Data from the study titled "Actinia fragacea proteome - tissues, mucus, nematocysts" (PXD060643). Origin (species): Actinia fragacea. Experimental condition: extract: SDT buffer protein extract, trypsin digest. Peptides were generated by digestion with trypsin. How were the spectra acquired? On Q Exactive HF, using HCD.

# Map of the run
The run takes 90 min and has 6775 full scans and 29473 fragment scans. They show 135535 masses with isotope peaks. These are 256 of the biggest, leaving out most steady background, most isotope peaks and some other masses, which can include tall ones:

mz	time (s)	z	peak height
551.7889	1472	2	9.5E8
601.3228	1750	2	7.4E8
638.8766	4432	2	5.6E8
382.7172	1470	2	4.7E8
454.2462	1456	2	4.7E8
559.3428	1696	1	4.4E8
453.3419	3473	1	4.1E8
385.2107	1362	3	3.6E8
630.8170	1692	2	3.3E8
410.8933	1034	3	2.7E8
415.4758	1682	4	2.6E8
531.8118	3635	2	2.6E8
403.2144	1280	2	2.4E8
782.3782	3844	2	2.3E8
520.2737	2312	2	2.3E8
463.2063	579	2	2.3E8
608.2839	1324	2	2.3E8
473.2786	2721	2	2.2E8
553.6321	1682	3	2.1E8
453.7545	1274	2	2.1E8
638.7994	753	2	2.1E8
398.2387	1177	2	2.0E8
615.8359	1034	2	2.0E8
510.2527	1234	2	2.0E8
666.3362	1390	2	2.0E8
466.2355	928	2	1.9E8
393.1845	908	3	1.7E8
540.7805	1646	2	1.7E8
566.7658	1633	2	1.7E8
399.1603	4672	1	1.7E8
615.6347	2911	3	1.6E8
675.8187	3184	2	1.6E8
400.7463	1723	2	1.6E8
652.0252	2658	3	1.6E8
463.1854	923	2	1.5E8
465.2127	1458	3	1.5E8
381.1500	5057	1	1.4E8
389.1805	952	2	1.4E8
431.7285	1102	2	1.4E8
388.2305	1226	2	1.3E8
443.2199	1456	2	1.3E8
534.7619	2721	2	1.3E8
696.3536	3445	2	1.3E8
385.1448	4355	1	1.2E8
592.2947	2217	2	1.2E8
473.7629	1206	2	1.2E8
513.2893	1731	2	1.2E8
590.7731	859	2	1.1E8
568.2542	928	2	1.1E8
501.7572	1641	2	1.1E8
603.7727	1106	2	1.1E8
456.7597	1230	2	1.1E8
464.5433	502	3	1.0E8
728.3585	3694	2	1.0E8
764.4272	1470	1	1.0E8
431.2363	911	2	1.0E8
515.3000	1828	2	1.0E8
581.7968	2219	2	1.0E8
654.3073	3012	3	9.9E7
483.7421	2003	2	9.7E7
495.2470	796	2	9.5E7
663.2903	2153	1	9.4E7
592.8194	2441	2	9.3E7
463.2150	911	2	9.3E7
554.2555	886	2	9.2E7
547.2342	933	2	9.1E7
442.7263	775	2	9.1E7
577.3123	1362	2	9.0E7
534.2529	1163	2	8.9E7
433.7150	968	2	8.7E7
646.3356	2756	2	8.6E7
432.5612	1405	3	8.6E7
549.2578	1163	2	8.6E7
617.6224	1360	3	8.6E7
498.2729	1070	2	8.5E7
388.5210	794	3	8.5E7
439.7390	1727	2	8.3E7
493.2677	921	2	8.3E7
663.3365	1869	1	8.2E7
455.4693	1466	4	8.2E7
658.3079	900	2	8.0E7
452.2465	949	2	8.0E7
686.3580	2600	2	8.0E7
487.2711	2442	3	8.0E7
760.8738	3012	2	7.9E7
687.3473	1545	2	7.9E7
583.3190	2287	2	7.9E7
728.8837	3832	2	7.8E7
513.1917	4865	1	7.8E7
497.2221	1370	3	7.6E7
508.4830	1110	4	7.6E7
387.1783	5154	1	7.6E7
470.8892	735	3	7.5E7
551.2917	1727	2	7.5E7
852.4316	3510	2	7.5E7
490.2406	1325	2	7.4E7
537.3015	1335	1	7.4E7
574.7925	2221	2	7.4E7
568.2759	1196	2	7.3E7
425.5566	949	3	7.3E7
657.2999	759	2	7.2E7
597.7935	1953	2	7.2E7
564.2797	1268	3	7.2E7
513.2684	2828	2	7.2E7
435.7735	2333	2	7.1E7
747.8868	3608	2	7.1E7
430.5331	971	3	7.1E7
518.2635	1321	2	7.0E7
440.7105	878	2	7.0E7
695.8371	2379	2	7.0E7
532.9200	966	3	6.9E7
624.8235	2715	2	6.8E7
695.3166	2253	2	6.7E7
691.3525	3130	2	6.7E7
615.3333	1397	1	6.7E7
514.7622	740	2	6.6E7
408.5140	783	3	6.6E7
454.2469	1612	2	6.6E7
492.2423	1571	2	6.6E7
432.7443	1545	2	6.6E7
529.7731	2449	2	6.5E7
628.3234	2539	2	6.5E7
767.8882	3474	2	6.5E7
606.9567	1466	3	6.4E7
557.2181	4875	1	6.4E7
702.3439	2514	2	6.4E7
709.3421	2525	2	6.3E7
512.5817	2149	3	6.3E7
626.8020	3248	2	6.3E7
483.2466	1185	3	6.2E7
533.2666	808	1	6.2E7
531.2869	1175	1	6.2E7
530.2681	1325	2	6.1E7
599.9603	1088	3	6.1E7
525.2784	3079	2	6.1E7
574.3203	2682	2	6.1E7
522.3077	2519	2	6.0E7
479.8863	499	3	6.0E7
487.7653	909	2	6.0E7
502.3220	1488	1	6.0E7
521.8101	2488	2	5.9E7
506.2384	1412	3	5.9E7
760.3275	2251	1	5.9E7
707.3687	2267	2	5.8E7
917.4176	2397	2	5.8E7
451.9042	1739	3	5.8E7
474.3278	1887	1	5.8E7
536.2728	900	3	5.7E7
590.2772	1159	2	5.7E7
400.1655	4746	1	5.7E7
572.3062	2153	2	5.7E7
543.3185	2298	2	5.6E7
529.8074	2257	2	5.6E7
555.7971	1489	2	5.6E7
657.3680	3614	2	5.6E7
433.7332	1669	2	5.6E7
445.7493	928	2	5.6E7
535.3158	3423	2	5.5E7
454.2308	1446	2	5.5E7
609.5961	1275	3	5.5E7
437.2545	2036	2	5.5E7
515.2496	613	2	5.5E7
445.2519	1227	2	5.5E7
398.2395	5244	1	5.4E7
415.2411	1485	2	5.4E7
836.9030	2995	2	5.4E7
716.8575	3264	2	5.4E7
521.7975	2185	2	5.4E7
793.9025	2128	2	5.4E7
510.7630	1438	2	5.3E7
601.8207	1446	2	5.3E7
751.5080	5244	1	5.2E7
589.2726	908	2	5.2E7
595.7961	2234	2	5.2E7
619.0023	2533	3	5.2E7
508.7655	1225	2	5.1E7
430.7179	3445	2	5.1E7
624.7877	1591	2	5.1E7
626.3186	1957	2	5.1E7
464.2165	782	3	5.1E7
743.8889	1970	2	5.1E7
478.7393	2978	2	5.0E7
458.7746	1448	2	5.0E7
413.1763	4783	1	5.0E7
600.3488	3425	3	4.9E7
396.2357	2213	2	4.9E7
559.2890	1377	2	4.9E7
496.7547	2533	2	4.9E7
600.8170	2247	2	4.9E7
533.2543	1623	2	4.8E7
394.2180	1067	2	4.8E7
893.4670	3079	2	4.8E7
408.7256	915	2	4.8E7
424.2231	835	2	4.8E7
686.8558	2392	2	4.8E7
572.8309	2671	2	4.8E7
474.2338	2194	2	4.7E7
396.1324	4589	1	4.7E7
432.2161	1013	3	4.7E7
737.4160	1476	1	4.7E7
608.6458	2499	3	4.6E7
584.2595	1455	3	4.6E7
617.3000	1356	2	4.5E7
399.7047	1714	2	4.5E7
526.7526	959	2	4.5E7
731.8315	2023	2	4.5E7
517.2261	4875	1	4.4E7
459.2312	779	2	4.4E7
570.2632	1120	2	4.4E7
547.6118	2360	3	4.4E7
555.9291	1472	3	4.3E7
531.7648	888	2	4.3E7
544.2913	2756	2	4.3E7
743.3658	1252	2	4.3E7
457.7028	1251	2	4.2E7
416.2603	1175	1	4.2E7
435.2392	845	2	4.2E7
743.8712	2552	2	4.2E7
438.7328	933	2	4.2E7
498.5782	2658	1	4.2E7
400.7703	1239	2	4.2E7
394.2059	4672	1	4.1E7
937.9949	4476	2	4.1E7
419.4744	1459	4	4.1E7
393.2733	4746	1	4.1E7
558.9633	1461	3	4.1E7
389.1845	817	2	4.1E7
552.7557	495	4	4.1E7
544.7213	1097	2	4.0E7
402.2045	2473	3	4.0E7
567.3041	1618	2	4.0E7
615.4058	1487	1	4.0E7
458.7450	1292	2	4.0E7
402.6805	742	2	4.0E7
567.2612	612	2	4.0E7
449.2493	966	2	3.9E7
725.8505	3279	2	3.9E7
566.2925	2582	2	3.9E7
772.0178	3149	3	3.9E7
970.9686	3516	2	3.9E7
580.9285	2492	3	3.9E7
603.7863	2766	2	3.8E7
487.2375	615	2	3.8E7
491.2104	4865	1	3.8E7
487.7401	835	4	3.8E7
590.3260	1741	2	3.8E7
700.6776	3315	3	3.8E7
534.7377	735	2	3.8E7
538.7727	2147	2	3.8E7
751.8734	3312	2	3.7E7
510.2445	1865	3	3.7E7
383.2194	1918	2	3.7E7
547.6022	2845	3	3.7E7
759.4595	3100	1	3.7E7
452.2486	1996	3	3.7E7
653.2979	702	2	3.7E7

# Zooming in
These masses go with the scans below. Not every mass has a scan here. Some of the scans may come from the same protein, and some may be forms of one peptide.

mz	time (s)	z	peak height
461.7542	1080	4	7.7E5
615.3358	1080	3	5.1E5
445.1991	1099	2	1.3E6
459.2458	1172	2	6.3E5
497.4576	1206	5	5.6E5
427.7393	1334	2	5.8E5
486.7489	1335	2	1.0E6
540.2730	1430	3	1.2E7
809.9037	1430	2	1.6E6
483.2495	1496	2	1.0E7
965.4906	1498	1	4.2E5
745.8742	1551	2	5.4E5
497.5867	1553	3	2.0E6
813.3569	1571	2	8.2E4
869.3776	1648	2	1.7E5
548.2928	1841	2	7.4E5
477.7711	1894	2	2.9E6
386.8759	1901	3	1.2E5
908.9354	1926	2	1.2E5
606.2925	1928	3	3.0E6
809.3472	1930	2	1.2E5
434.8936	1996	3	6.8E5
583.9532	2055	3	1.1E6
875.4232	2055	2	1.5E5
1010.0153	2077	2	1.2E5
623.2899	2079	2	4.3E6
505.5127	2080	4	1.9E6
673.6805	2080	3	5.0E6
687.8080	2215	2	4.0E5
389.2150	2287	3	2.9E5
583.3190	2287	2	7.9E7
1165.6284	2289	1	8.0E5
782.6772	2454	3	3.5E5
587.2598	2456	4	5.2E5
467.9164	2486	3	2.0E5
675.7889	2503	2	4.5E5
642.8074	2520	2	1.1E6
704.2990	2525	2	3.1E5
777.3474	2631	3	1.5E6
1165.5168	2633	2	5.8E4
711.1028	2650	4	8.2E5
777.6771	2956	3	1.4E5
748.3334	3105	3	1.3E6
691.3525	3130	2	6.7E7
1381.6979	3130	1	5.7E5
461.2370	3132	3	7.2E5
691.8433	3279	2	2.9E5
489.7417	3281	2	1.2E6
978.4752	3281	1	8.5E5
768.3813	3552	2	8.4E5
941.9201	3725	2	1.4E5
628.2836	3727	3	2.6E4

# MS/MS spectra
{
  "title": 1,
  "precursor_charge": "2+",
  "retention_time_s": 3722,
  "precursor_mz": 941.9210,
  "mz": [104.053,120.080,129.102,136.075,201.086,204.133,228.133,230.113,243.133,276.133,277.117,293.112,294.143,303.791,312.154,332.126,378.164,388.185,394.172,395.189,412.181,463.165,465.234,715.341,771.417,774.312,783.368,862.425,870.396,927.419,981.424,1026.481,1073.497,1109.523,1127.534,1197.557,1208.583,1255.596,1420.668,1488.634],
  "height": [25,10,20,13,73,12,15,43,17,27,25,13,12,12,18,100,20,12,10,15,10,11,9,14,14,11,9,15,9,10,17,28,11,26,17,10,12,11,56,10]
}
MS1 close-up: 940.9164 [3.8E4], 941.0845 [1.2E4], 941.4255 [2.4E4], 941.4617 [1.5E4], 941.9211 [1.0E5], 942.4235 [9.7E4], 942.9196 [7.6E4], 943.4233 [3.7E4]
What each peak is:
294.143,y2
395.189,y3
981.424,y9
1109.523,y10
1208.583,y11
1420.668,y13
201.086,b2
332.126,b3
463.165,b4
774.312,b7
1488.634,b14
276.133,y2-H2O
277.117,y2-NH3
378.164,y3-NH3
230.113,int TQ
312.154,int PDV
104.053,immonium M
120.080,immonium F
First choice: AEMMPDVKPDMSGVTQF, probability 99%

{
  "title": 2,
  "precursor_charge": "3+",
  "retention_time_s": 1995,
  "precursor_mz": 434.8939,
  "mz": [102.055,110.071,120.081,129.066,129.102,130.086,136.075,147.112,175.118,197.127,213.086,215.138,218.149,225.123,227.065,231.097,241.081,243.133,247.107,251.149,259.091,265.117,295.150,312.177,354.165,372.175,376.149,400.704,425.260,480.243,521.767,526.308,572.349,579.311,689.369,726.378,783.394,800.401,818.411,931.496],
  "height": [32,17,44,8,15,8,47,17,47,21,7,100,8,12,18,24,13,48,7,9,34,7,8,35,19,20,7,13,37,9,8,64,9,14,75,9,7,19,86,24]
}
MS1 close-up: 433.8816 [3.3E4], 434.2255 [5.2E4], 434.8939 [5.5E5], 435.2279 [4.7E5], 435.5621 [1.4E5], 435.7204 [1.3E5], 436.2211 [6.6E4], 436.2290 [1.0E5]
What each peak is:
175.118,y1
312.177,y2
425.260,y3
526.308,y4
689.369,y5
818.411,y6
931.496,y7
243.133,b2
372.175,b3
295.150,y2-NH3
800.401,y6-H2O
400.704,y6-H2O 2+
521.767,y8-H2O 2+
225.123,b2-H2O
354.165,b3-H2O
215.138,a2
231.097,int EE-CO
241.081,int EE-H2O
247.107,int YT-H2O
251.149,int LH
259.091,int EE
265.117,int YT
102.055,immonium E
110.071,immonium H
136.075,immonium Y
First choice: IEEIEYTLHR, probability 99%

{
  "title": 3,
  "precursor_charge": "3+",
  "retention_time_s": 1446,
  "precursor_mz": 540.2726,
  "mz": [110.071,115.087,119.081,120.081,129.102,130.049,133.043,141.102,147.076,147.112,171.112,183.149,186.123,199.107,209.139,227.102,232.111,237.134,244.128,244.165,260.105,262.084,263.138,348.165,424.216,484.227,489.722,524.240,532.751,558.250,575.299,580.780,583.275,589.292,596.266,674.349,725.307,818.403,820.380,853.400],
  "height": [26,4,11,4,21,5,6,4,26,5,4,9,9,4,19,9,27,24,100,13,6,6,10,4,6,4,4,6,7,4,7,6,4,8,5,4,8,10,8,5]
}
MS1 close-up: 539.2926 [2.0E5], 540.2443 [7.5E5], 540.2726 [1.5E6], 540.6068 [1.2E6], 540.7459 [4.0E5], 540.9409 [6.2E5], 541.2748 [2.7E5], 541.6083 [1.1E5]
What each peak is:
147.076,y1
244.128,y2
237.134,b2
596.266,b5
725.307,b6
853.400,b7
484.227,b8 2+
532.751,b9 2+
589.292,b10 2+
130.049,y1-NH3
227.102,y2-NH3
424.216,y4-H2O
348.165,b3-H2O
524.240,b9-NH3 2+
580.780,b10-NH3 2+
209.139,a2
171.112,int PT-CO
199.107,int PT
110.071,immonium H
First choice: HVETEEKNPLPTPQ, probability 99%

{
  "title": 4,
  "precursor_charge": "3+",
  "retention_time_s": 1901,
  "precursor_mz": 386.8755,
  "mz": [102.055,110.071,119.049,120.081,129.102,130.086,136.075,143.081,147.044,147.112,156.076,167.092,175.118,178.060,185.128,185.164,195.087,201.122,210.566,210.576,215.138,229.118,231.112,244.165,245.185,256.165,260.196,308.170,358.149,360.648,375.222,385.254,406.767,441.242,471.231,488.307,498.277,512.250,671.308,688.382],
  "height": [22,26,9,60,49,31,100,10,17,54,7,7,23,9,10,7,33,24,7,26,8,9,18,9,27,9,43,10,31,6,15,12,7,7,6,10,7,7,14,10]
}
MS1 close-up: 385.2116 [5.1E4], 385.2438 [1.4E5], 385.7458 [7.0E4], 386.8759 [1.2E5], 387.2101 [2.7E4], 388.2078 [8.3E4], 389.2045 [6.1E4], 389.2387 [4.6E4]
What each peak is:
147.112,y1
260.196,y2
375.222,y3
488.307,y4
688.382,y6
498.277,y9 2+
358.149,b3
471.231,b4
671.308,b6
129.102,y1-H2O
130.086,y1-NH3
167.092,int GH-CO
185.128,int IA
195.087,int GH
201.122,int ID-CO
229.118,int ID
308.170,int GHI
102.055,immonium E
110.071,immonium H
136.075,immonium Y
First choice: YGHIAEIDLK, probability 99%

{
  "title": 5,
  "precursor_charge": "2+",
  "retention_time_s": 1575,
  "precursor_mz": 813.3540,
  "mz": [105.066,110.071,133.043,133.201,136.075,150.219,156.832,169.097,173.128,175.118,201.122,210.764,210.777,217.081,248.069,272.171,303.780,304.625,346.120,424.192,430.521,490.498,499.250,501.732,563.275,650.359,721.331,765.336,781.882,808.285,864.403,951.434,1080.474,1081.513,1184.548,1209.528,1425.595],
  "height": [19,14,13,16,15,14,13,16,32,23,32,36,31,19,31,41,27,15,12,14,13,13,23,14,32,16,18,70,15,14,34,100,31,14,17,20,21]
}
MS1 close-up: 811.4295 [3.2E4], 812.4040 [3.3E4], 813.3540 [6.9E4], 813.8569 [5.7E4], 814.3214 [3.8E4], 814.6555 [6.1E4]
What each peak is:
175.118,y1
563.275,y5
765.336,y7
864.403,y8
951.434,y9
1080.474,y10
1209.528,y11
1425.595,y13
201.122,b2
424.192,y8-NH3 2+
173.128,a2
217.081,int TD
First choice: SLTDEESVSDTESAR, probability 90%

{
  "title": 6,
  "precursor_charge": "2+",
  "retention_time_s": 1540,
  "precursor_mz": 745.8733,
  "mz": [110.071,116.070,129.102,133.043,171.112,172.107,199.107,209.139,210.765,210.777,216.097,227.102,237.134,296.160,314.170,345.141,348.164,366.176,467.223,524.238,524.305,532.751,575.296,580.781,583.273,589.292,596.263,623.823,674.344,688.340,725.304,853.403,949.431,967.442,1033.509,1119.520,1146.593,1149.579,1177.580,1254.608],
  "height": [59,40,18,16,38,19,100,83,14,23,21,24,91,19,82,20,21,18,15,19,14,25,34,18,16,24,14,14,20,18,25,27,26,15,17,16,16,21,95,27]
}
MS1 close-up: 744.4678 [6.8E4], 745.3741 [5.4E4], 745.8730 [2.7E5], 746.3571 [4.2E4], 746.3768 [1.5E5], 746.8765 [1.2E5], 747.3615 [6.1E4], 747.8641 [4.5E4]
Compared with scan 3, this peptide measures about 128.06 Da lighter. Recurring here: that scan's b2, b5, b6, b7, b9 2+ and b10 2+.
What each peak is:
116.070,y1
314.170,y3
524.305,y5
1254.608,y11
237.134,b2
366.176,b3
467.223,b4
596.263,b5
725.304,b6
853.403,b7
967.442,b8
532.751,b9 2+
1177.580,b10
589.292,b10 2+
688.340,b12 2+
199.107,y2-H2O
296.160,y3-H2O
348.164,b3-H2O
949.431,b8-H2O
524.238,b9-NH3 2+
580.781,b10-NH3 2+
209.139,a2
1149.579,a10
110.071,immonium H
First choice: HVETEEKNPLPTP, probability 99%

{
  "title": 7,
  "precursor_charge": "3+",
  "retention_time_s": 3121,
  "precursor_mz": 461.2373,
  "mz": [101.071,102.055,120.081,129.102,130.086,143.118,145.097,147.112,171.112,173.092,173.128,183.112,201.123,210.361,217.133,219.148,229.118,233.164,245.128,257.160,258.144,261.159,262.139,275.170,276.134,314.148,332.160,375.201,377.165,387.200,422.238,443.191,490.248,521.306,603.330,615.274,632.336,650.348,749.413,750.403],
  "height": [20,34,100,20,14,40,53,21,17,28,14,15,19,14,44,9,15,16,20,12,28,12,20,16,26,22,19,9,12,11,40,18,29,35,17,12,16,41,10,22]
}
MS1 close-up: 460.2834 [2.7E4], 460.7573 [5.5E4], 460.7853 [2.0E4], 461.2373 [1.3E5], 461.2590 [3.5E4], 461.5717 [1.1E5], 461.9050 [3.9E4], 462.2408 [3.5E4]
What each peak is:
147.112,y1
275.170,y2
422.238,y3
521.306,y4
261.159,y4 2+
650.348,y5
749.413,y6
173.092,b2
129.102,y1-H2O
130.086,y1-NH3
257.160,y2-H2O
258.144,y2-NH3
632.336,y5-H2O
615.274,b6-H2O
145.097,a2
201.123,int EV-CO
217.133,int PF-CO
229.118,int EV
245.128,int PF
276.134,int FQ
314.148,int PFS-H2O
332.160,int PFS
375.201,int VFQ
101.071,immonium Q
102.055,immonium E
120.081,immonium F
First choice: TAPFSEVEVFQK, probability 99%

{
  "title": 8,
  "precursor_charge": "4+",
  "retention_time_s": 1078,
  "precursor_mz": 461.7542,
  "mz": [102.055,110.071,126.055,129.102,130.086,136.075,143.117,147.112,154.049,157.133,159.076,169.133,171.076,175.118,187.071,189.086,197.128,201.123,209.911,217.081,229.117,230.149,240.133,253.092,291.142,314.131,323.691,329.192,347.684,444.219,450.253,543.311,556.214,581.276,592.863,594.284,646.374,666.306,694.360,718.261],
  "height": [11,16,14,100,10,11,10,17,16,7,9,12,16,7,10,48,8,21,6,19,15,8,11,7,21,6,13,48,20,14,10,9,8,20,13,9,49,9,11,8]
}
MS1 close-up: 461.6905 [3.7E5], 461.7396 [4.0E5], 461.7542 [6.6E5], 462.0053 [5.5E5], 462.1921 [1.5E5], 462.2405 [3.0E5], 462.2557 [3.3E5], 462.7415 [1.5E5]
What each peak is:
147.112,y1
450.253,y4
646.374,y6
323.691,y6 2+
592.863,y11 2+
543.311,y15 3+
217.081,b2
129.102,y1-H2O
130.086,y1-NH3
230.149,y2-H2O
189.086,a2
102.055,immonium E
First choice: SEGEEKPVTLKPVTTTK, probability 90%

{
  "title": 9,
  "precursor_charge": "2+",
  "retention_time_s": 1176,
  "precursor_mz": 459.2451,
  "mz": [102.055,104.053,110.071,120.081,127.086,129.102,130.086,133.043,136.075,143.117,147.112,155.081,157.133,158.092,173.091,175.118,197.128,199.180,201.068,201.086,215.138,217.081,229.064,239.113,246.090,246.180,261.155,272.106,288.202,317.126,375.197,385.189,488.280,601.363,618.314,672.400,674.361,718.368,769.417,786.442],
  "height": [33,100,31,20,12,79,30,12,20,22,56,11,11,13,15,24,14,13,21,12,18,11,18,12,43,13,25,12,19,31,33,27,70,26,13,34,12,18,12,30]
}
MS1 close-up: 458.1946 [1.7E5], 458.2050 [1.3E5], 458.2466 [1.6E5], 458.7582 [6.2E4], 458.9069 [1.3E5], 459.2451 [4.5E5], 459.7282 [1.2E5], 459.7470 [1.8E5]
What each peak is:
147.112,y1
261.155,y2
375.197,y3
488.280,y4
601.363,y5
672.400,y6
786.442,y7
246.090,b2
317.126,b3
129.102,y1-H2O
130.086,y1-NH3
769.417,y7-NH3
229.064,b2-NH3
104.053,immonium M
First choice: MNAILNNK, probability 99%

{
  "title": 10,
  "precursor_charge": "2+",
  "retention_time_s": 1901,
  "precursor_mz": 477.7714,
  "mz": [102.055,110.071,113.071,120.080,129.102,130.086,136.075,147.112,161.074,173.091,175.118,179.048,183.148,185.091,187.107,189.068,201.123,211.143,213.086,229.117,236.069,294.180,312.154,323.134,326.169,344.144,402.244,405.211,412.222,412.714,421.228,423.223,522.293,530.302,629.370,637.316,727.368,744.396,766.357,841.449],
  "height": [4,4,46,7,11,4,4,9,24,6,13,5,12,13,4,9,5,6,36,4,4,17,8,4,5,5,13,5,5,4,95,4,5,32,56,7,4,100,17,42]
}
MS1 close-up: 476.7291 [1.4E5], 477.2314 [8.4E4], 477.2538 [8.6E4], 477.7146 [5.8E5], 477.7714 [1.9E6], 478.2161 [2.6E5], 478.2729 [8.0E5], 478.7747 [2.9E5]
What each peak is:
175.118,y1
402.244,y3
530.302,y4
629.370,y5
744.396,y6
841.449,y7
421.228,y7 2+
211.143,b2
326.169,b3
727.368,y6-NH3
412.222,y7-H2O 2+
412.714,y7-NH3 2+
183.148,a2
185.091,int PD-CO
213.086,int PD
312.154,int PDV
First choice: LPDVQNIR, probability 99%

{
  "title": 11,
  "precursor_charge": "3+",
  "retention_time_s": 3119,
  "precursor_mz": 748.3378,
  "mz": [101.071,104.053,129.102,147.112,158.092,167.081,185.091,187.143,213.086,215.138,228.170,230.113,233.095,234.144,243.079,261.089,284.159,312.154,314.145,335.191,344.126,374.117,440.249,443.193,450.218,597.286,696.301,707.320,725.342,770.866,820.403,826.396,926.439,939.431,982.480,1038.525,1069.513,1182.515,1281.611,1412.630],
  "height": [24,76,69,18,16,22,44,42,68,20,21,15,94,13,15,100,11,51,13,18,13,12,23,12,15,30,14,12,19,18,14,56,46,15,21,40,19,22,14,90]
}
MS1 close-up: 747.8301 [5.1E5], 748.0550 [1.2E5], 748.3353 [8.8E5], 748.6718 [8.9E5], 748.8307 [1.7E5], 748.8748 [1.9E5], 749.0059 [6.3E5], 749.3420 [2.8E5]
What each peak is:
147.112,y1
335.191,y3
450.218,y4
597.286,y5
725.342,y6
826.396,y7
982.480,y9
1069.513,y10
1412.630,y13
770.866,y14 2+
820.403,y15 2+
926.439,y17 2+
261.089,b2
129.102,y1-H2O
243.079,b2-H2O
374.117,b3-H2O
233.095,a2
185.091,int PD-CO
213.086,int PD
228.170,int VK
230.113,int TQ
312.154,int PDV
344.126,int MPD
440.249,int PDVK
443.193,int MPDV
101.071,immonium Q
104.053,immonium M
First choice: EMMPDVKPDMSGVTQFDSTK, probability 99%

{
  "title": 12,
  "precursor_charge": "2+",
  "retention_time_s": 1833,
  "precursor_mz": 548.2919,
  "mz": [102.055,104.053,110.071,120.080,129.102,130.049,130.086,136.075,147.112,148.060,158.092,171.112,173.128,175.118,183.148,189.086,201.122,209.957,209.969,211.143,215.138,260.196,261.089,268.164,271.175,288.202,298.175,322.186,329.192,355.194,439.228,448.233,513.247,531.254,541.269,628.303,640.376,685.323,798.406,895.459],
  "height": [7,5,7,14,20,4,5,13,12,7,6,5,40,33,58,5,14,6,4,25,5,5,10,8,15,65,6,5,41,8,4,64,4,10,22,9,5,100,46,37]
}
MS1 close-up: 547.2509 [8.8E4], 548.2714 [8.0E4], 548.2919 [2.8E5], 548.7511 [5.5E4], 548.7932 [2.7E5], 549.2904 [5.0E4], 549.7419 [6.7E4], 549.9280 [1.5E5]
What each peak is:
175.118,y1
329.192,y3
541.269,y5
628.303,y6
685.323,y7
798.406,y8
895.459,y9
448.233,y9 2+
201.122,b2
298.175,b3
158.092,y1-NH3
439.228,y9-H2O 2+
173.128,a2
171.112,int LG
183.148,int LP-CO
211.143,int LP
268.164,int PLG
355.194,int PLGS
First choice: SLPLGSPDGPR, probability 99%

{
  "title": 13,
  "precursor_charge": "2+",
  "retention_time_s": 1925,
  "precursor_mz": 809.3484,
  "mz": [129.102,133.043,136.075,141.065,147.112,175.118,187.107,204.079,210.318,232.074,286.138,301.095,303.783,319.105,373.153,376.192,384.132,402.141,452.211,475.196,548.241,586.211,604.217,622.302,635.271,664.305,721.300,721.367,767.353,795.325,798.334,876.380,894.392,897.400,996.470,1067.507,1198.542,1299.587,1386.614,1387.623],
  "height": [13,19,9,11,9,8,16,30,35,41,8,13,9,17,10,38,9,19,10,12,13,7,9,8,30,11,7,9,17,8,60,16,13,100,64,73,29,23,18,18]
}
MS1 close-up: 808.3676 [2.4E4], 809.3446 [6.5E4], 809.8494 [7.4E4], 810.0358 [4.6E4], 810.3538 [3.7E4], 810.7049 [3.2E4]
What each peak is:
175.118,y1
376.192,y4
548.241,y6
635.271,y7
798.334,y8
897.400,y9
996.470,y10
1067.507,y11
1198.542,y12
1299.587,y13
1386.614,y14
232.074,b2
319.105,b3
721.300,b7
301.095,b3-H2O
402.141,b4-H2O
604.217,b6-H2O
133.043,a1
204.079,a2
136.075,immonium Y
1387.623,y14 isotope
First choice: C[Carbamidomethyl]ASTMAVVYSGDSGGR, probability 99%

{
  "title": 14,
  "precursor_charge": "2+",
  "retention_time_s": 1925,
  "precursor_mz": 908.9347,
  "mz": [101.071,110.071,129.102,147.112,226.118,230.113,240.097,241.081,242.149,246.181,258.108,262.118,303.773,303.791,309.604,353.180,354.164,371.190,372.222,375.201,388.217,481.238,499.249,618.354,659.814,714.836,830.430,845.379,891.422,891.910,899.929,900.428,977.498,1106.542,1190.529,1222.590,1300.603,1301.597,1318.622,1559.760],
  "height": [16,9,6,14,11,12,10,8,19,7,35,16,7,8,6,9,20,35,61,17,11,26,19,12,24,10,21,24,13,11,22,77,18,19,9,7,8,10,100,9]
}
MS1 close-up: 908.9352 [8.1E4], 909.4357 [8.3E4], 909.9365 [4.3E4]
What each peak is:
147.112,y1
246.181,y2
618.354,y5
830.430,y7
977.498,y8
1106.542,y9
1318.622,y11
659.814,y11 2+
1559.760,y13
258.108,b2
371.190,b3
499.249,b4
129.102,y1-H2O
1300.603,y11-H2O
1301.597,y11-NH3
714.836,y12-H2O 2+
240.097,b2-H2O
241.081,b2-NH3
353.180,b3-H2O
354.164,b3-NH3
481.238,b4-H2O
101.071,a1
230.113,a2
899.929,prec-H2O 2+
900.428,prec-NH3 2+
226.118,int QP
242.149,int LQ
First choice: QELQPDEFPDRSEVK, probability 99%

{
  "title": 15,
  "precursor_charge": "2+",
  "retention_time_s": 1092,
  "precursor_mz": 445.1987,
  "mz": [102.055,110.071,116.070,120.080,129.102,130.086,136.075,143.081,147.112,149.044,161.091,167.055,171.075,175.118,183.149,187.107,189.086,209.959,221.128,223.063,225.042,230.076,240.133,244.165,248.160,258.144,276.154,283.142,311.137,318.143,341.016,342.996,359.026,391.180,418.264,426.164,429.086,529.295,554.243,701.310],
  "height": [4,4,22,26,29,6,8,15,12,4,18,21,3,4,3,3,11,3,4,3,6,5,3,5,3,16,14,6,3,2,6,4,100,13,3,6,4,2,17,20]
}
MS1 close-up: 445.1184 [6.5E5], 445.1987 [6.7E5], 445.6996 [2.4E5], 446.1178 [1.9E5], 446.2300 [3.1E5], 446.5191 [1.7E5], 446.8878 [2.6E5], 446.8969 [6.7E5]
What each peak is:
147.112,y1
276.154,y2
391.180,y3
554.243,y4
701.310,y5
189.086,b2
129.102,y1-H2O
130.086,y1-NH3
258.144,y2-H2O
171.075,b2-H2O
318.143,b3-H2O
161.091,a2
426.164,int FYD
102.055,immonium E
120.080,immonium F
136.075,immonium Y
First choice: STFYDEK, probability 99%

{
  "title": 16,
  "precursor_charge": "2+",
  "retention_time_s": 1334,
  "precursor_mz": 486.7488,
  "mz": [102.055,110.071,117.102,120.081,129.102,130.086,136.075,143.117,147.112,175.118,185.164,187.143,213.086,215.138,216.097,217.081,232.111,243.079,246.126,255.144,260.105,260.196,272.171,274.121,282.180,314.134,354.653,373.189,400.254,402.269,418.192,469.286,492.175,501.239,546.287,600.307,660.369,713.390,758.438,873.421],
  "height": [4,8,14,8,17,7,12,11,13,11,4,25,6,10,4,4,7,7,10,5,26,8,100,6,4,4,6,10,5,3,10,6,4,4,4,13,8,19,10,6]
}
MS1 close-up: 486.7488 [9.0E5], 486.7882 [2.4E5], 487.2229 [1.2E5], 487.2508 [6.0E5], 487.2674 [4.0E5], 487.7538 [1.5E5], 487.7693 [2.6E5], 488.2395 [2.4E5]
What each peak is:
175.118,y1
272.171,y2
501.239,y4
600.307,y5
713.390,y6
873.421,y7
260.105,b2
373.189,b3
255.144,y2-NH3
232.111,a2
213.086,int DP
246.126,int C[Carbamidomethyl]I-CO
274.121,int C[Carbamidomethyl]I
First choice: VC[Carbamidomethyl]IVNDPR, probability 99%

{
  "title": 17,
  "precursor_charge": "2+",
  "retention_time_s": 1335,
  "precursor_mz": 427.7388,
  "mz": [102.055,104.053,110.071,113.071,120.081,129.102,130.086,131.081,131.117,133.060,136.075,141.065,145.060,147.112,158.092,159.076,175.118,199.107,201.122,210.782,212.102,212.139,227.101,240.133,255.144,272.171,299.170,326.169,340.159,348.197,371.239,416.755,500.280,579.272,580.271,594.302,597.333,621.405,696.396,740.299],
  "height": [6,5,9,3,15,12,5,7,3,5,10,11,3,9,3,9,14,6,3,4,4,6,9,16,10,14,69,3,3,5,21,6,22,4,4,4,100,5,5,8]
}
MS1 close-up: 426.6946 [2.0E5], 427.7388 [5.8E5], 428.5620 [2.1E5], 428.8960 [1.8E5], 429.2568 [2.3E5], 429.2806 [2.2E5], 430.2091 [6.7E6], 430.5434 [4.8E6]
What each peak is:
175.118,y1
272.171,y2
371.239,y3
500.280,y4
597.333,y5
299.170,y5 2+
696.396,y6
159.076,b2
158.092,y1-NH3
255.144,y2-NH3
141.065,b2-H2O
240.133,b3-H2O
131.081,a2
199.107,int PE-CO
201.122,int TV
227.101,int PE
326.169,int VPE
102.055,immonium E
First choice: GTVPEVPR, probability 99%

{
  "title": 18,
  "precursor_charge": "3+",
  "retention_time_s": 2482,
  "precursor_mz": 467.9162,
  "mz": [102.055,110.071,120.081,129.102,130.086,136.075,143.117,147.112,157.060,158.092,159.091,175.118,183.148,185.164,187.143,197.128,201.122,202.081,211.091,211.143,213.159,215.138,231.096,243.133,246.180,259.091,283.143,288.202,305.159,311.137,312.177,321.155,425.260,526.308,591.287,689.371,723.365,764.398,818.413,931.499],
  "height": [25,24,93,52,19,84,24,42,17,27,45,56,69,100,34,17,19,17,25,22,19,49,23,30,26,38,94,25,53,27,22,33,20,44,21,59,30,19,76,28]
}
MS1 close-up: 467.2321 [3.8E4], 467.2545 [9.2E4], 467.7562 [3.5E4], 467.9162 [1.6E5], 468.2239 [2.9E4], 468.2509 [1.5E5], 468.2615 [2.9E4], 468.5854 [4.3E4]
Relative to scan 2, the neutral mass is about 99.07 Da heavier. The peaks in common include that scan's y1, y2, y3, y4, y5, y6 and y7.
What each peak is:
175.118,y1
312.177,y2
425.260,y3
526.308,y4
689.371,y5
818.413,y6
931.499,y7
213.159,b2
158.092,y1-NH3
185.164,a2
102.055,immonium E
110.071,immonium H
136.075,immonium Y
First choice: VIEEIEYTLHR, probability 99%

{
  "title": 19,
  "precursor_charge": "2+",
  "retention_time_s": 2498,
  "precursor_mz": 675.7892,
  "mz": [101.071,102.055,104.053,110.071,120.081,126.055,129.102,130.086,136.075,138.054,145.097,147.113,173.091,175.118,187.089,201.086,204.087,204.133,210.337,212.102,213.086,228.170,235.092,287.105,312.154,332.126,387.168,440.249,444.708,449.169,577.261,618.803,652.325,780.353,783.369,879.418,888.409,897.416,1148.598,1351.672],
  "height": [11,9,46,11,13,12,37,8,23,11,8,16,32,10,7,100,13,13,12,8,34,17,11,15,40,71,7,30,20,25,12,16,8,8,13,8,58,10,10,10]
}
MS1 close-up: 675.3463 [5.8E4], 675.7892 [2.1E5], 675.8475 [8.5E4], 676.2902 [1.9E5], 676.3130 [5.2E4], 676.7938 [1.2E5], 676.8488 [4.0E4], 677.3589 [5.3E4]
Relative to scan 1, this peptide measures about 532.26 Da lighter. Shared peaks include that scan's b2 and b3. Moved by the same mass: scan 1's y9 to 449.169 (y4 here), y10 to 577.261 (y5 here), y13 to 888.409 (y8 here).
What each peak is:
449.169,y4
577.261,y5
888.409,y8
444.708,y8 2+
201.086,b2
332.126,b3
173.091,a2
213.086,int PD
228.170,int VK
312.154,int PDV
440.249,int PDVK
652.325,int PDVKPD
102.055,immonium E
104.053,immonium M
First choice: AEMMPDVKPDMS, probability 85%

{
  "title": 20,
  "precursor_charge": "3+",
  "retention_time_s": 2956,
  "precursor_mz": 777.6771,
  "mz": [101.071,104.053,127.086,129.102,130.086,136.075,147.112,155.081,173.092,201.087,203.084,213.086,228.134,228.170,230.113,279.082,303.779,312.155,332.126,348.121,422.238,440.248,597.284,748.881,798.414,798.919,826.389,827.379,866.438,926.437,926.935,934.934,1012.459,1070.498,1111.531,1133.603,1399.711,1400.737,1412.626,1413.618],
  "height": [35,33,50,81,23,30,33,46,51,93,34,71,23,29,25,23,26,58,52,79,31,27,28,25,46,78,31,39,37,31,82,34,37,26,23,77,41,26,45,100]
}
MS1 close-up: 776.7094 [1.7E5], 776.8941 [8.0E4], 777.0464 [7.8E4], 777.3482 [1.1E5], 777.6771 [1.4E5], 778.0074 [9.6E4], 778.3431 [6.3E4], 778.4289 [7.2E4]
What each peak is:
147.112,y1
597.284,y5
827.379,y7
926.437,y8
1070.498,y10
1413.618,y13
926.935,y17 2+
201.087,b2
348.121,b3
129.102,y1-H2O
130.086,y1-NH3
173.092,a2
312.155,int PDV
440.248,int PDVK
104.053,immonium M
First choice: AEM[Oxidation]MPDVKPDMSGVTQ[Deamidated]FDSTK, probability 45%; else AEMM[Oxidation]PDVKPDMSGVTQ[Deamidated]FDSTK, probability 35%; else AEMMP[Oxidation]DVKPDMSGVTQ[Deamidated]FDSTK, probability 5%
Positional isomers that this scan does not fully resolve.

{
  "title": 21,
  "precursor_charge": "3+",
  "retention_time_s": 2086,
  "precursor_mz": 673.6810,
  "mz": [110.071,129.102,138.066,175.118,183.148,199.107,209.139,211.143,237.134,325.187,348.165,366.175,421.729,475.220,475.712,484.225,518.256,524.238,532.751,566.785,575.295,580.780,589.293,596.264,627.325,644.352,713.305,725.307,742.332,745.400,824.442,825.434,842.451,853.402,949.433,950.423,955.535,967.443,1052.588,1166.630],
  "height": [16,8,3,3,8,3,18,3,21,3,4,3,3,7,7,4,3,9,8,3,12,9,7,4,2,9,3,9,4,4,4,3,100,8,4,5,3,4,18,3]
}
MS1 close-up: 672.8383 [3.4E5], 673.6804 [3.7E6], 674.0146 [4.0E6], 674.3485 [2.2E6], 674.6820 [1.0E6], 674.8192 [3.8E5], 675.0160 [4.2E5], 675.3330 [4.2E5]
Against scan 3, this peptide measures about 400.23 Da heavier. Recurring here: scan 3's b2, b5, b6, b7, b8 2+, b9 2+ and b10 2+. Moved by the same mass: that scan's y2 to 644.352 (y5 here).
What each peak is:
175.118,y1
644.352,y5
745.400,y6
842.451,y7
421.729,y7 2+
955.535,y8
1052.588,y9
1166.630,y10
237.134,b2
366.175,b3
596.264,b5
725.307,b6
853.402,b7
967.443,b8
484.225,b8 2+
532.751,b9 2+
589.293,b10 2+
627.325,y5-NH3
824.442,y7-H2O
348.165,b3-H2O
949.433,b8-H2O
950.423,b8-NH3
475.220,b8-H2O 2+
475.712,b8-NH3 2+
524.238,b9-NH3 2+
580.780,b10-NH3 2+
209.139,a2
183.148,int PL-CO
199.107,int PT
211.143,int PL
325.187,int NPL
110.071,immonium H
First choice: HVETEEKNPLPTPQMLR, probability 99%

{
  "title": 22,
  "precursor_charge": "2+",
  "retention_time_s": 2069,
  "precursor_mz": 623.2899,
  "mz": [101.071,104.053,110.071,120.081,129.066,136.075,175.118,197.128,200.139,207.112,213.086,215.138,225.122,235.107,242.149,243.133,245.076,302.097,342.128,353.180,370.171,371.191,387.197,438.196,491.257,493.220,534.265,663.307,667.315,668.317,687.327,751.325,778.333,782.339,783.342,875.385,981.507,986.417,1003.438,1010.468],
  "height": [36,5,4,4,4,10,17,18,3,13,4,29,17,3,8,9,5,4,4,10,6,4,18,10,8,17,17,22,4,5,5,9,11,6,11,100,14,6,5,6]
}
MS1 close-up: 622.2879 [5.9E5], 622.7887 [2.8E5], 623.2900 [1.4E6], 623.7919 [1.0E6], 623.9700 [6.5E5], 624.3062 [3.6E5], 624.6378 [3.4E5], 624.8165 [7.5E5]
What each peak is:
175.118,y1
387.197,y3
534.265,y4
663.307,y5
778.333,y6
875.385,y7
438.196,y7 2+
1003.438,y8
243.133,b2
371.191,b3
370.171,y3-NH3
986.417,y8-NH3
493.220,y8-H2O 2+
225.122,b2-H2O
353.180,b3-H2O
215.138,a2
213.086,int PD
242.149,int LQ
245.076,int DE
342.128,int PDE
101.071,immonium Q
120.081,immonium F
First choice: ELQPDEFPDR, probability 99%

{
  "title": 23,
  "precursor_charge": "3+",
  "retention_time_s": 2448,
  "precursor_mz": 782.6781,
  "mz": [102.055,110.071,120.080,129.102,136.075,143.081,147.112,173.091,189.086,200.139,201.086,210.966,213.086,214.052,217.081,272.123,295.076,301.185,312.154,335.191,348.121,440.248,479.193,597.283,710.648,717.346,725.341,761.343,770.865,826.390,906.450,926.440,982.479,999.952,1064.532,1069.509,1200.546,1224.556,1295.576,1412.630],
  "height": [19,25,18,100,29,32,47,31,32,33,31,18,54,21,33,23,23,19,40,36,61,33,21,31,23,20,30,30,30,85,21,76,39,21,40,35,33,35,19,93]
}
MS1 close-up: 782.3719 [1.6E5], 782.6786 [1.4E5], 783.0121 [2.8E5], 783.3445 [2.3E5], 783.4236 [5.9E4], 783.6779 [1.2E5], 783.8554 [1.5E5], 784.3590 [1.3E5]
Relative to scan 11, this peptide measures about 103.02 Da heavier. The peaks in common include that scan's y5, y6, y7, y9, y10, y13, y14 2+ and y17 2+.
What each peak is:
147.112,y1
335.191,y3
597.283,y5
725.341,y6
826.390,y7
982.479,y9
1069.509,y10
1200.546,y11
1412.630,y13
770.865,y14 2+
926.440,y17 2+
999.952,y18 2+
201.086,b2
348.121,b3
129.102,y1-H2O
173.091,a2
761.343,prec-CH4SO 3+
189.086,int ST
213.086,int PD
295.076,int M[Oxidation]M[Oxidation]
312.154,int PDV
440.248,int PDVK
102.055,immonium E
120.080,immonium F
First choice: AEM[Oxidation]M[Oxidation]PDVKPDMSGVTQFDSTK, probability 99%

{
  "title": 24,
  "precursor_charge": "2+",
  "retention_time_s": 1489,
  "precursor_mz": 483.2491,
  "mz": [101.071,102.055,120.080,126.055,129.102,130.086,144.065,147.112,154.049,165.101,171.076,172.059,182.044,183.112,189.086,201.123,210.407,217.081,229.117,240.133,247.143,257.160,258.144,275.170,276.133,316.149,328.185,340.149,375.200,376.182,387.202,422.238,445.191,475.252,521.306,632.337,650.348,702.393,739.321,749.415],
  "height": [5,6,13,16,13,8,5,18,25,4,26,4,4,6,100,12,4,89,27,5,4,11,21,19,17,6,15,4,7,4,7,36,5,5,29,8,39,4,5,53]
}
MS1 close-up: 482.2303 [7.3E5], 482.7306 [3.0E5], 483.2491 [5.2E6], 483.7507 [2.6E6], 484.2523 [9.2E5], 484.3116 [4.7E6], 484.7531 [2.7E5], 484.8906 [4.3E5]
Relative to scan 7, this peptide measures about 416.21 Da lighter. The peaks in common include that scan's y1, y2, y3, y4, y5 and y6.
What each peak is:
147.112,y1
275.170,y2
422.238,y3
521.306,y4
650.348,y5
749.415,y6
217.081,b2
316.149,b3
445.191,b4
129.102,y1-H2O
130.086,y1-NH3
257.160,y2-H2O
258.144,y2-NH3
632.337,y5-H2O
189.086,a2
201.123,int EV-CO
229.117,int EV
247.143,int VF
276.133,int FQ
328.185,int VEV
375.200,int VFQ
376.182,int EVF
475.252,int VEVF
101.071,immonium Q
102.055,immonium E
120.080,immonium F
First choice: SEVEVFQK, probability 99%

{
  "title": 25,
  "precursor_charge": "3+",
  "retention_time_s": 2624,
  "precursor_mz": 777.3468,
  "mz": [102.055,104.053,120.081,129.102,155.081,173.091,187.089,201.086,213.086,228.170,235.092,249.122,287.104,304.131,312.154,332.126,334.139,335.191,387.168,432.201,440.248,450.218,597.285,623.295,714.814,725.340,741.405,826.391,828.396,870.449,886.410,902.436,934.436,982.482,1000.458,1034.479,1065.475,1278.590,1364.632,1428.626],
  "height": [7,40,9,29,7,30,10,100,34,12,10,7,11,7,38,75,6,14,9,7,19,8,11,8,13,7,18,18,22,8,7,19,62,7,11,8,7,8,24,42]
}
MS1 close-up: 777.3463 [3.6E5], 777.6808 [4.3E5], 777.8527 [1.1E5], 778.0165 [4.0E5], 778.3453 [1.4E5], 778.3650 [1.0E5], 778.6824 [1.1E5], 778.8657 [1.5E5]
Relative to scan 23, this peptide measures about 15.99 Da lighter. Shared peaks include that scan's b2, y3, y5, y6, y7 and y9. Moved by the same mass: that scan's b3 to 332.126.
What each peak is:
335.191,y3
450.218,y4
597.285,y5
725.340,y6
826.391,y7
982.482,y9
1428.626,y13
714.814,y13 2+
828.396,y15 2+
934.436,y17 2+
1065.475,y19 2+
201.086,b2
332.126,b3
129.102,y1-H2O
1364.632,y13-CH4SO
902.436,y17-CH4SO 2+
173.091,a2
304.131,a3
213.086,int PD
228.170,int VK
312.154,int PDV
440.248,int PDVK
102.055,immonium E
104.053,immonium M
120.081,immonium F
First choice: AEMMPDVKPDM[Oxidation]SGVTQFDSTK, probability 99%

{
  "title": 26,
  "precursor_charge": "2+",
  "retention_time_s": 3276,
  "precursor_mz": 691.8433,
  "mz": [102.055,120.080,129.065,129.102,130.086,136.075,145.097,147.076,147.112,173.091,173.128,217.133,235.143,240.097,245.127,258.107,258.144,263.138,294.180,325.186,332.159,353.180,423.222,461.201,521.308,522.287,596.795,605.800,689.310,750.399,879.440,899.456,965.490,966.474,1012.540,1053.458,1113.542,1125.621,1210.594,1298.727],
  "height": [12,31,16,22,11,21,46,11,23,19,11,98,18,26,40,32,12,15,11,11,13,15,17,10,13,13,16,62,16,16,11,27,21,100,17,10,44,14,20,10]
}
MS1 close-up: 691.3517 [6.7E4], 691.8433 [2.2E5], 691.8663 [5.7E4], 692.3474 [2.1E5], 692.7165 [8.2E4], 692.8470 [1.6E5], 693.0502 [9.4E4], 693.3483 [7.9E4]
Compared with scan 7, this peptide measures about 0.98 Da heavier. Shared peaks include that scan's b2 and y1. Moved by the same mass: scan 7's y3 to 423.222, y4 to 522.287, y6 to 750.399.
What each peak is:
147.112,y1
423.222,y3
522.287,y4
750.399,y6
879.440,y7
966.474,y8
1113.542,y9
1210.594,y10
605.800,y10 2+
173.091,b2
129.102,y1-H2O
130.086,y1-NH3
258.144,y2-H2O
596.795,y10-H2O 2+
145.097,a2
217.133,int PF-CO
245.127,int PF
332.159,int PFS
461.201,int PFSE
689.310,int PFSEVE
102.055,immonium E
120.080,immonium F
First choice: TAPFSEVEVFQ[Deamidated]K, probability 98%

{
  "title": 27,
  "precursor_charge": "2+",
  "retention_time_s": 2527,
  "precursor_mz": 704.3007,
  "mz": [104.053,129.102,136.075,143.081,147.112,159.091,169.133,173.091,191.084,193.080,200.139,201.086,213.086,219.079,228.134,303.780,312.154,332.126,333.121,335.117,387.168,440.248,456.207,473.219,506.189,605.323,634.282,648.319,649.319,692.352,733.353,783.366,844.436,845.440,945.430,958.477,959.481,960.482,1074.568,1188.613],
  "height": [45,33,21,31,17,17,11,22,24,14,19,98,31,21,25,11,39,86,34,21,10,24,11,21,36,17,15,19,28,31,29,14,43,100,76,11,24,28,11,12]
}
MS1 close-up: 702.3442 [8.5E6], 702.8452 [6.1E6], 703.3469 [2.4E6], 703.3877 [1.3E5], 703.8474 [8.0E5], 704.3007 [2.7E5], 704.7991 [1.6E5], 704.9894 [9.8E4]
Relative to scan 19, this peptide measures about 57.02 Da heavier. Recurring here: that scan's b2 and b3. Moved by the same mass, divided by the ion's charge: scan 19's y4 to 506.189 (y5 here), y5 to 634.282 (y6 here), y8 to 945.430 (y9 here), y8 2+ to 473.219 (y9 2+ here).
What each peak is:
506.189,y5
634.282,y6
733.353,y7
945.430,y9
473.219,y9 2+
201.086,b2
332.126,b3
173.091,a2
312.154,int PDV
440.248,int PDVK
104.053,immonium M
First choice: AEMMPDVKPDMSG, probability 99%

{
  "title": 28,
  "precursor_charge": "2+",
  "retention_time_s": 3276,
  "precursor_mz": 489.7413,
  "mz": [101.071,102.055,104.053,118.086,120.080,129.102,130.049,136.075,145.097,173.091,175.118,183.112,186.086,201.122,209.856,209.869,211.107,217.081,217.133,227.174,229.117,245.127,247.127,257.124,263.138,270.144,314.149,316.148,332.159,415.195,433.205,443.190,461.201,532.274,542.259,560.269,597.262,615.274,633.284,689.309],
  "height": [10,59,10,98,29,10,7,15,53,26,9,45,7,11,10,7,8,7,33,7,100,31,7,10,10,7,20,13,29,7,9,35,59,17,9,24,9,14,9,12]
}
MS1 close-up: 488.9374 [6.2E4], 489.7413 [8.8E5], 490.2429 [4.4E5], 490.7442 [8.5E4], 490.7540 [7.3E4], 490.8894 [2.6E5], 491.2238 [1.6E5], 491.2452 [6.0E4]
Compared with scan 7, the neutral mass is about 403.22 Da lighter. Recurring here: that scan's b2. Moved by the same mass: scan 7's y4 to 118.086 (y1 here), y5 to 247.127 (y2 here).
What each peak is:
118.086,y1
247.127,y2
173.091,b2
270.144,b3
633.284,b6
229.117,y2-H2O
615.274,b6-H2O
145.097,a2
314.149,int PFS-H2O
316.148,int SEV
332.159,int PFS
461.201,int PFSE
560.269,int PFSEV
689.309,int PFSEVE
102.055,immonium E
120.080,immonium F
First choice: TAPFSEVEV, probability 99%

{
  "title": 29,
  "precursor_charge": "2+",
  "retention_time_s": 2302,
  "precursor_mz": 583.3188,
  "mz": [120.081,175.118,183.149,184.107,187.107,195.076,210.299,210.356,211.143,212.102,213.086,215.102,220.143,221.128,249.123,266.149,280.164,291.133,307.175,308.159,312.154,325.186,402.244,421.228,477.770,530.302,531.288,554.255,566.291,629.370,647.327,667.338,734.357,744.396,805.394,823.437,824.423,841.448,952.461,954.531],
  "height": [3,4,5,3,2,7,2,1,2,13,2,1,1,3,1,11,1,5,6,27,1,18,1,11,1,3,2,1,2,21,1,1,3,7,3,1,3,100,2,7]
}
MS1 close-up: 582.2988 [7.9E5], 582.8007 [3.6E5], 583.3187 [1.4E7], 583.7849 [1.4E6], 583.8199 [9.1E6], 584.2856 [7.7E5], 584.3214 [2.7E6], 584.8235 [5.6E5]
Compared with scan 10, the neutral mass is about 211.09 Da heavier. Shared peaks include scan 10's y1, y3, y4, y5, y6, y7 and y7 2+.
What each peak is:
175.118,y1
402.244,y3
530.302,y4
629.370,y5
744.396,y6
841.448,y7
421.228,y7 2+
954.531,y8
477.770,y8 2+
212.102,b2
325.186,b3
823.437,y7-H2O
824.423,y7-NH3
195.076,b2-NH3
307.175,b3-H2O
308.159,b3-NH3
184.107,a2
183.149,int PL-CO
187.107,int DV-CO
211.143,int PL
213.086,int PD
215.102,int DV
312.154,int PDV
554.255,int PDVQN
667.338,int PDVQNI
First choice: NPLPDVQNIR, probability 99%

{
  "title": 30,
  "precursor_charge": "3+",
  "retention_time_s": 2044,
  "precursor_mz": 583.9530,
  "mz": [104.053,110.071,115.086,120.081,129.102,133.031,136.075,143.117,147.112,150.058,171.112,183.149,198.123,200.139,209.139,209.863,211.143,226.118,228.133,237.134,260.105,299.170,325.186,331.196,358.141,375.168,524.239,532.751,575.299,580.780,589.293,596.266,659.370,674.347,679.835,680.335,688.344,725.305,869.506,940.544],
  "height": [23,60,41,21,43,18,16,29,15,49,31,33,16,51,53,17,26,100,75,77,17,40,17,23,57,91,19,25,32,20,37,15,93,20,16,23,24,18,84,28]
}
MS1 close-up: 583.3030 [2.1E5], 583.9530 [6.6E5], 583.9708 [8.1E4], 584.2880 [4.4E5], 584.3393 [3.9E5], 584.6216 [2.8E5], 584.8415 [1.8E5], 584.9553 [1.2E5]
Compared with scan 3, this peptide measures about 131.04 Da heavier. Recurring here: that scan's b2, b5, b6, b9 2+ and b10 2+. Moved by the same mass: that scan's y2 to 375.168 (y3 here).
What each peak is:
150.058,y1
375.168,y3
237.134,b2
596.266,b5
725.305,b6
532.751,b9 2+
589.293,b10 2+
688.344,b12 2+
260.105,y2-H2O
358.141,y3-NH3
524.239,b9-NH3 2+
580.780,b10-NH3 2+
679.835,b12-NH3 2+
209.139,a2
325.186,int NPL
104.053,immonium M
110.071,immonium H
680.335,b12-NH3 2+ isotope
First choice: HVETEEKNPLPTPQM, probability 99%

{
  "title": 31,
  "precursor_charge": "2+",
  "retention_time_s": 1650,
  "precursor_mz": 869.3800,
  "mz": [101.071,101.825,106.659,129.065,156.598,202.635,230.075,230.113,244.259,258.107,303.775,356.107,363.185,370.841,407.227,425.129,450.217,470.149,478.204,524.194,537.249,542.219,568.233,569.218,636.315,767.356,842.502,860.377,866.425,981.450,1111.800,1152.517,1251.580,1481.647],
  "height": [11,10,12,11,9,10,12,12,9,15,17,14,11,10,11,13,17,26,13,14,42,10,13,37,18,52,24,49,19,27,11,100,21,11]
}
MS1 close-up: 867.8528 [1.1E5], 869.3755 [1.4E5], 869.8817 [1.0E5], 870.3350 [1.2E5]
What each peak is:
363.185,y3
450.217,y4
537.249,y5
636.315,y6
767.356,y7
866.425,y8
981.450,y9
1152.517,y11
1251.580,y12
258.107,b2
356.107,b3-NH3
470.149,b4-NH3
568.233,b5-H2O
569.218,b5-NH3
101.071,a1
230.113,a2
860.377,prec-H2O 2+
230.075,int DN
First choice: QEDNVGNDVMVSSSEK, probability 99%

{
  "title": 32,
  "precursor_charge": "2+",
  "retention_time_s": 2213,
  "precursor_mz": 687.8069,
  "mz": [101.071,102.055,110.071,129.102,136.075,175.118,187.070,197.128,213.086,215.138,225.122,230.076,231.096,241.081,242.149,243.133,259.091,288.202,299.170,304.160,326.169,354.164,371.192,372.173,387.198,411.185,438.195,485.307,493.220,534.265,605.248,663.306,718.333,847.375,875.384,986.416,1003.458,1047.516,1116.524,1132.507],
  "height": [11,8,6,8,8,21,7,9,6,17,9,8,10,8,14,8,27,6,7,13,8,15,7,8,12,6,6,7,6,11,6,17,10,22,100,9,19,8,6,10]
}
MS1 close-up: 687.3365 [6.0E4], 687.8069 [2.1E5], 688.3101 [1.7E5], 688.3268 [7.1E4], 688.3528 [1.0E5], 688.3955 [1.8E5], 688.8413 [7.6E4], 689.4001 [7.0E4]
Compared with scan 22, this peptide measures about 129.03 Da heavier. Recurring here: that scan's y1, y3, y4, y5, y7 and y7 2+. Shifted by that mass: that scan's b2 to 372.173 (b3 here).
What each peak is:
175.118,y1
387.198,y3
534.265,y4
663.306,y5
875.384,y7
438.195,y7 2+
1116.524,y9
259.091,b2
372.173,b3
986.416,y8-NH3
493.220,y8-H2O 2+
241.081,b2-H2O
354.164,b3-H2O
102.055,a1
231.096,a2
213.086,int PD
215.138,int EL-CO
225.122,int EL-H2O
242.149,int LQ
243.133,int EL
371.192,int ELQ
101.071,immonium Q
First choice: Q[Deamidated]ELQPDEFPDR, probability 90%

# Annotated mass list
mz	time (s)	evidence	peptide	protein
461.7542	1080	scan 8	SEGEEKPVTLKPVTTTK	Bleomycin hydrolase (A0A6P8I4L2)
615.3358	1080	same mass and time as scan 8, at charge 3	SEGEEKPVTLKPVTTTK	Bleomycin hydrolase (A0A6P8I4L2)
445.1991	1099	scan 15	STFYDEK	PC3-like endoprotease variant B (A0A6P8ITN1)
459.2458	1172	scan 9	MNAILNNK	Bleomycin hydrolase (A0A6P8I4L2)
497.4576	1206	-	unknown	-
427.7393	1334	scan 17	GTVPEVPR	Endothelin-converting enzyme 1-like (A0A6P8HDV5)
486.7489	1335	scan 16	VC[Carbamidomethyl]IVNDPR	Bleomycin hydrolase (A0A6P8I4L2)
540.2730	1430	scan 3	HVETEEKNPLPTPQ	Microtubule-associated protein futsch-like (A0A6P8ICI1)
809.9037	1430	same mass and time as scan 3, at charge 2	HVETEEKNPLPTPQ	Microtubule-associated protein futsch-like (A0A6P8ICI1)
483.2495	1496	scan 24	SEVEVFQK	Microtubule-associated protein futsch-like (A0A6P8ICI1)
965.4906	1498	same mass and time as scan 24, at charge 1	SEVEVFQK	Microtubule-associated protein futsch-like (A0A6P8ICI1)
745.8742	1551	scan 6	HVETEEKNPLPTP	Microtubule-associated protein futsch-like (A0A6P8ICI1)
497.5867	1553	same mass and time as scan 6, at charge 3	HVETEEKNPLPTP	Microtubule-associated protein futsch-like (A0A6P8ICI1)
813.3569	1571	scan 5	SLTDEESVSDTESAR	Protein scribble homolog (A0A6P8HJ82)
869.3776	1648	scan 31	QEDNVGNDVMVSSSEK	Endothelin-converting enzyme 1-like (A0A6P8HDV5)
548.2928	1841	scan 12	SLPLGSPDGPR	Protein scribble homolog (A0A6P8HJ82)
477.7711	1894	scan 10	LPDVQNIR	Microtubule-associated protein futsch-like (A0A6P8ICI1)
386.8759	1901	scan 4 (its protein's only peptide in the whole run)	YGHIAEIDLK	Serine/arginine-rich splicing factor 1B-like (A0A6P8HD20) (rests on one peptide)
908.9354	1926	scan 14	QELQPDEFPDRSEVK	Microtubule-associated protein futsch-like (A0A6P8ICI1)
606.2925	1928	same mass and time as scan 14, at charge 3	QELQPDEFPDRSEVK	Microtubule-associated protein futsch-like (A0A6P8ICI1)
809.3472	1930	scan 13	C[Carbamidomethyl]ASTMAVVYSGDSGGR	PC3-like endoprotease variant B (A0A6P8ITN1)
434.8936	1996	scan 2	IEEIEYTLHR	Protein scribble homolog (A0A6P8HJ82)
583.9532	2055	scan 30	HVETEEKNPLPTPQM	Microtubule-associated protein futsch-like (A0A6P8ICI1)
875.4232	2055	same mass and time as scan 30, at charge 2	HVETEEKNPLPTPQM	Microtubule-associated protein futsch-like (A0A6P8ICI1)
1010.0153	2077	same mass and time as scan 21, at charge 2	HVETEEKNPLPTPQMLR	Microtubule-associated protein futsch-like (A0A6P8ICI1)
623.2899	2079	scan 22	ELQPDEFPDR	Microtubule-associated protein futsch-like (A0A6P8ICI1)
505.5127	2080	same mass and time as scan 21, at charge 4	HVETEEKNPLPTPQMLR	Microtubule-associated protein futsch-like (A0A6P8ICI1)
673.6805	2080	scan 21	HVETEEKNPLPTPQMLR	Microtubule-associated protein futsch-like (A0A6P8ICI1)
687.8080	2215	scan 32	Q[Deamidated]ELQPDEFPDR	Microtubule-associated protein futsch-like (A0A6P8ICI1)
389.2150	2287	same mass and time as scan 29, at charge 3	NPLPDVQNIR	Microtubule-associated protein futsch-like (A0A6P8ICI1)
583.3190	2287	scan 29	NPLPDVQNIR	Microtubule-associated protein futsch-like (A0A6P8ICI1)
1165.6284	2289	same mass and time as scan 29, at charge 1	NPLPDVQNIR	Microtubule-associated protein futsch-like (A0A6P8ICI1)
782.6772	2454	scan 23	AEM[Oxidation]M[Oxidation]PDVKPDMSGVTQFDSTK	Microtubule-associated protein futsch-like (A0A6P8ICI1)
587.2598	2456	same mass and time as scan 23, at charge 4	AEM[Oxidation]M[Oxidation]PDVKPDMSGVTQFDSTK	Microtubule-associated protein futsch-like (A0A6P8ICI1)
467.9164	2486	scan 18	VIEEIEYTLHR	Protein scribble homolog (A0A6P8HJ82)
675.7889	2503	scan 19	AEMMPDVKPDMS	Microtubule-associated protein futsch-like (A0A6P8ICI1)
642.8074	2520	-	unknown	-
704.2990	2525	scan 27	AEMMPDVKPDMSG	Microtubule-associated protein futsch-like (A0A6P8ICI1)
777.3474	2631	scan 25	AEMMPDVKPDM[Oxidation]SGVTQFDSTK	Microtubule-associated protein futsch-like (A0A6P8ICI1)
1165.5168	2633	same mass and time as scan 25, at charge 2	AEMMPDVKPDM[Oxidation]SGVTQFDSTK	Microtubule-associated protein futsch-like (A0A6P8ICI1)
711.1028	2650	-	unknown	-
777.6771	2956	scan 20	AEM[Oxidation]MPDVKPDMSGVTQ[Deamidated]FDSTK (site uncertain)	Microtubule-associated protein futsch-like (A0A6P8ICI1)
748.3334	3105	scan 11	EMMPDVKPDMSGVTQFDSTK	Microtubule-associated protein futsch-like (A0A6P8ICI1)
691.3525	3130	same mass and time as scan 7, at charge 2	TAPFSEVEVFQK	Microtubule-associated protein futsch-like (A0A6P8ICI1)
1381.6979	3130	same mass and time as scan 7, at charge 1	TAPFSEVEVFQK	Microtubule-associated protein futsch-like (A0A6P8ICI1)
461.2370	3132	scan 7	TAPFSEVEVFQK	Microtubule-associated protein futsch-like (A0A6P8ICI1)
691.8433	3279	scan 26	TAPFSEVEVFQ[Deamidated]K	Microtubule-associated protein futsch-like (A0A6P8ICI1)
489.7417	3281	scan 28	TAPFSEVEV	Microtubule-associated protein futsch-like (A0A6P8ICI1)
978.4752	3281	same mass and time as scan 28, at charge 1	TAPFSEVEV	Microtubule-associated protein futsch-like (A0A6P8ICI1)
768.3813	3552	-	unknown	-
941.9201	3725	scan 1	AEMMPDVKPDMSGVTQF	Microtubule-associated protein futsch-like (A0A6P8ICI1)
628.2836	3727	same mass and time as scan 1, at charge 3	AEMMPDVKPDMSGVTQF	Microtubule-associated protein futsch-like (A0A6P8ICI1)

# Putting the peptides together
- Scans 1, 3, 6, 7, 10, 11, 14, 19, 20, 21, 22, 23, 24, 25, 26, 27, 28, 29, 30 and 32: 17 peptides of Microtubule-associated protein futsch-like (LOC116298974, A0A6P8ICI1, Actinia tenebrosa). These scans cover residues 38-52, 82-93, 105-135 and 174-190 of its 348 residues.
- Scans 2, 5, 12 and 18: 4 peptides of Protein scribble homolog (LOC116293185, A0A6P8HJ82, Actinia tenebrosa). These scans cover residues 511-525, 672-682 and 1372-1382 of its 1408 residues.
- Scans 8, 9 and 16: 3 peptides of Bleomycin hydrolase (LOC116295917, A0A6P8I4L2, Actinia tenebrosa). These scans cover residues 182-189, 273-280 and 401-417 of its 488 residues.
- Scans 13 and 15: 2 peptides of PC3-like endoprotease variant B (LOC116304938, A0A6P8ITN1, Actinia tenebrosa). These scans cover residues 351-373 of its 695 residues.
- Scans 17 and 31: 2 peptides of Endothelin-converting enzyme 1-like (LOC116288204, A0A6P8HDV5, Actinia tenebrosa). These scans cover residues 11-26 and 404-411 of its 750 residues.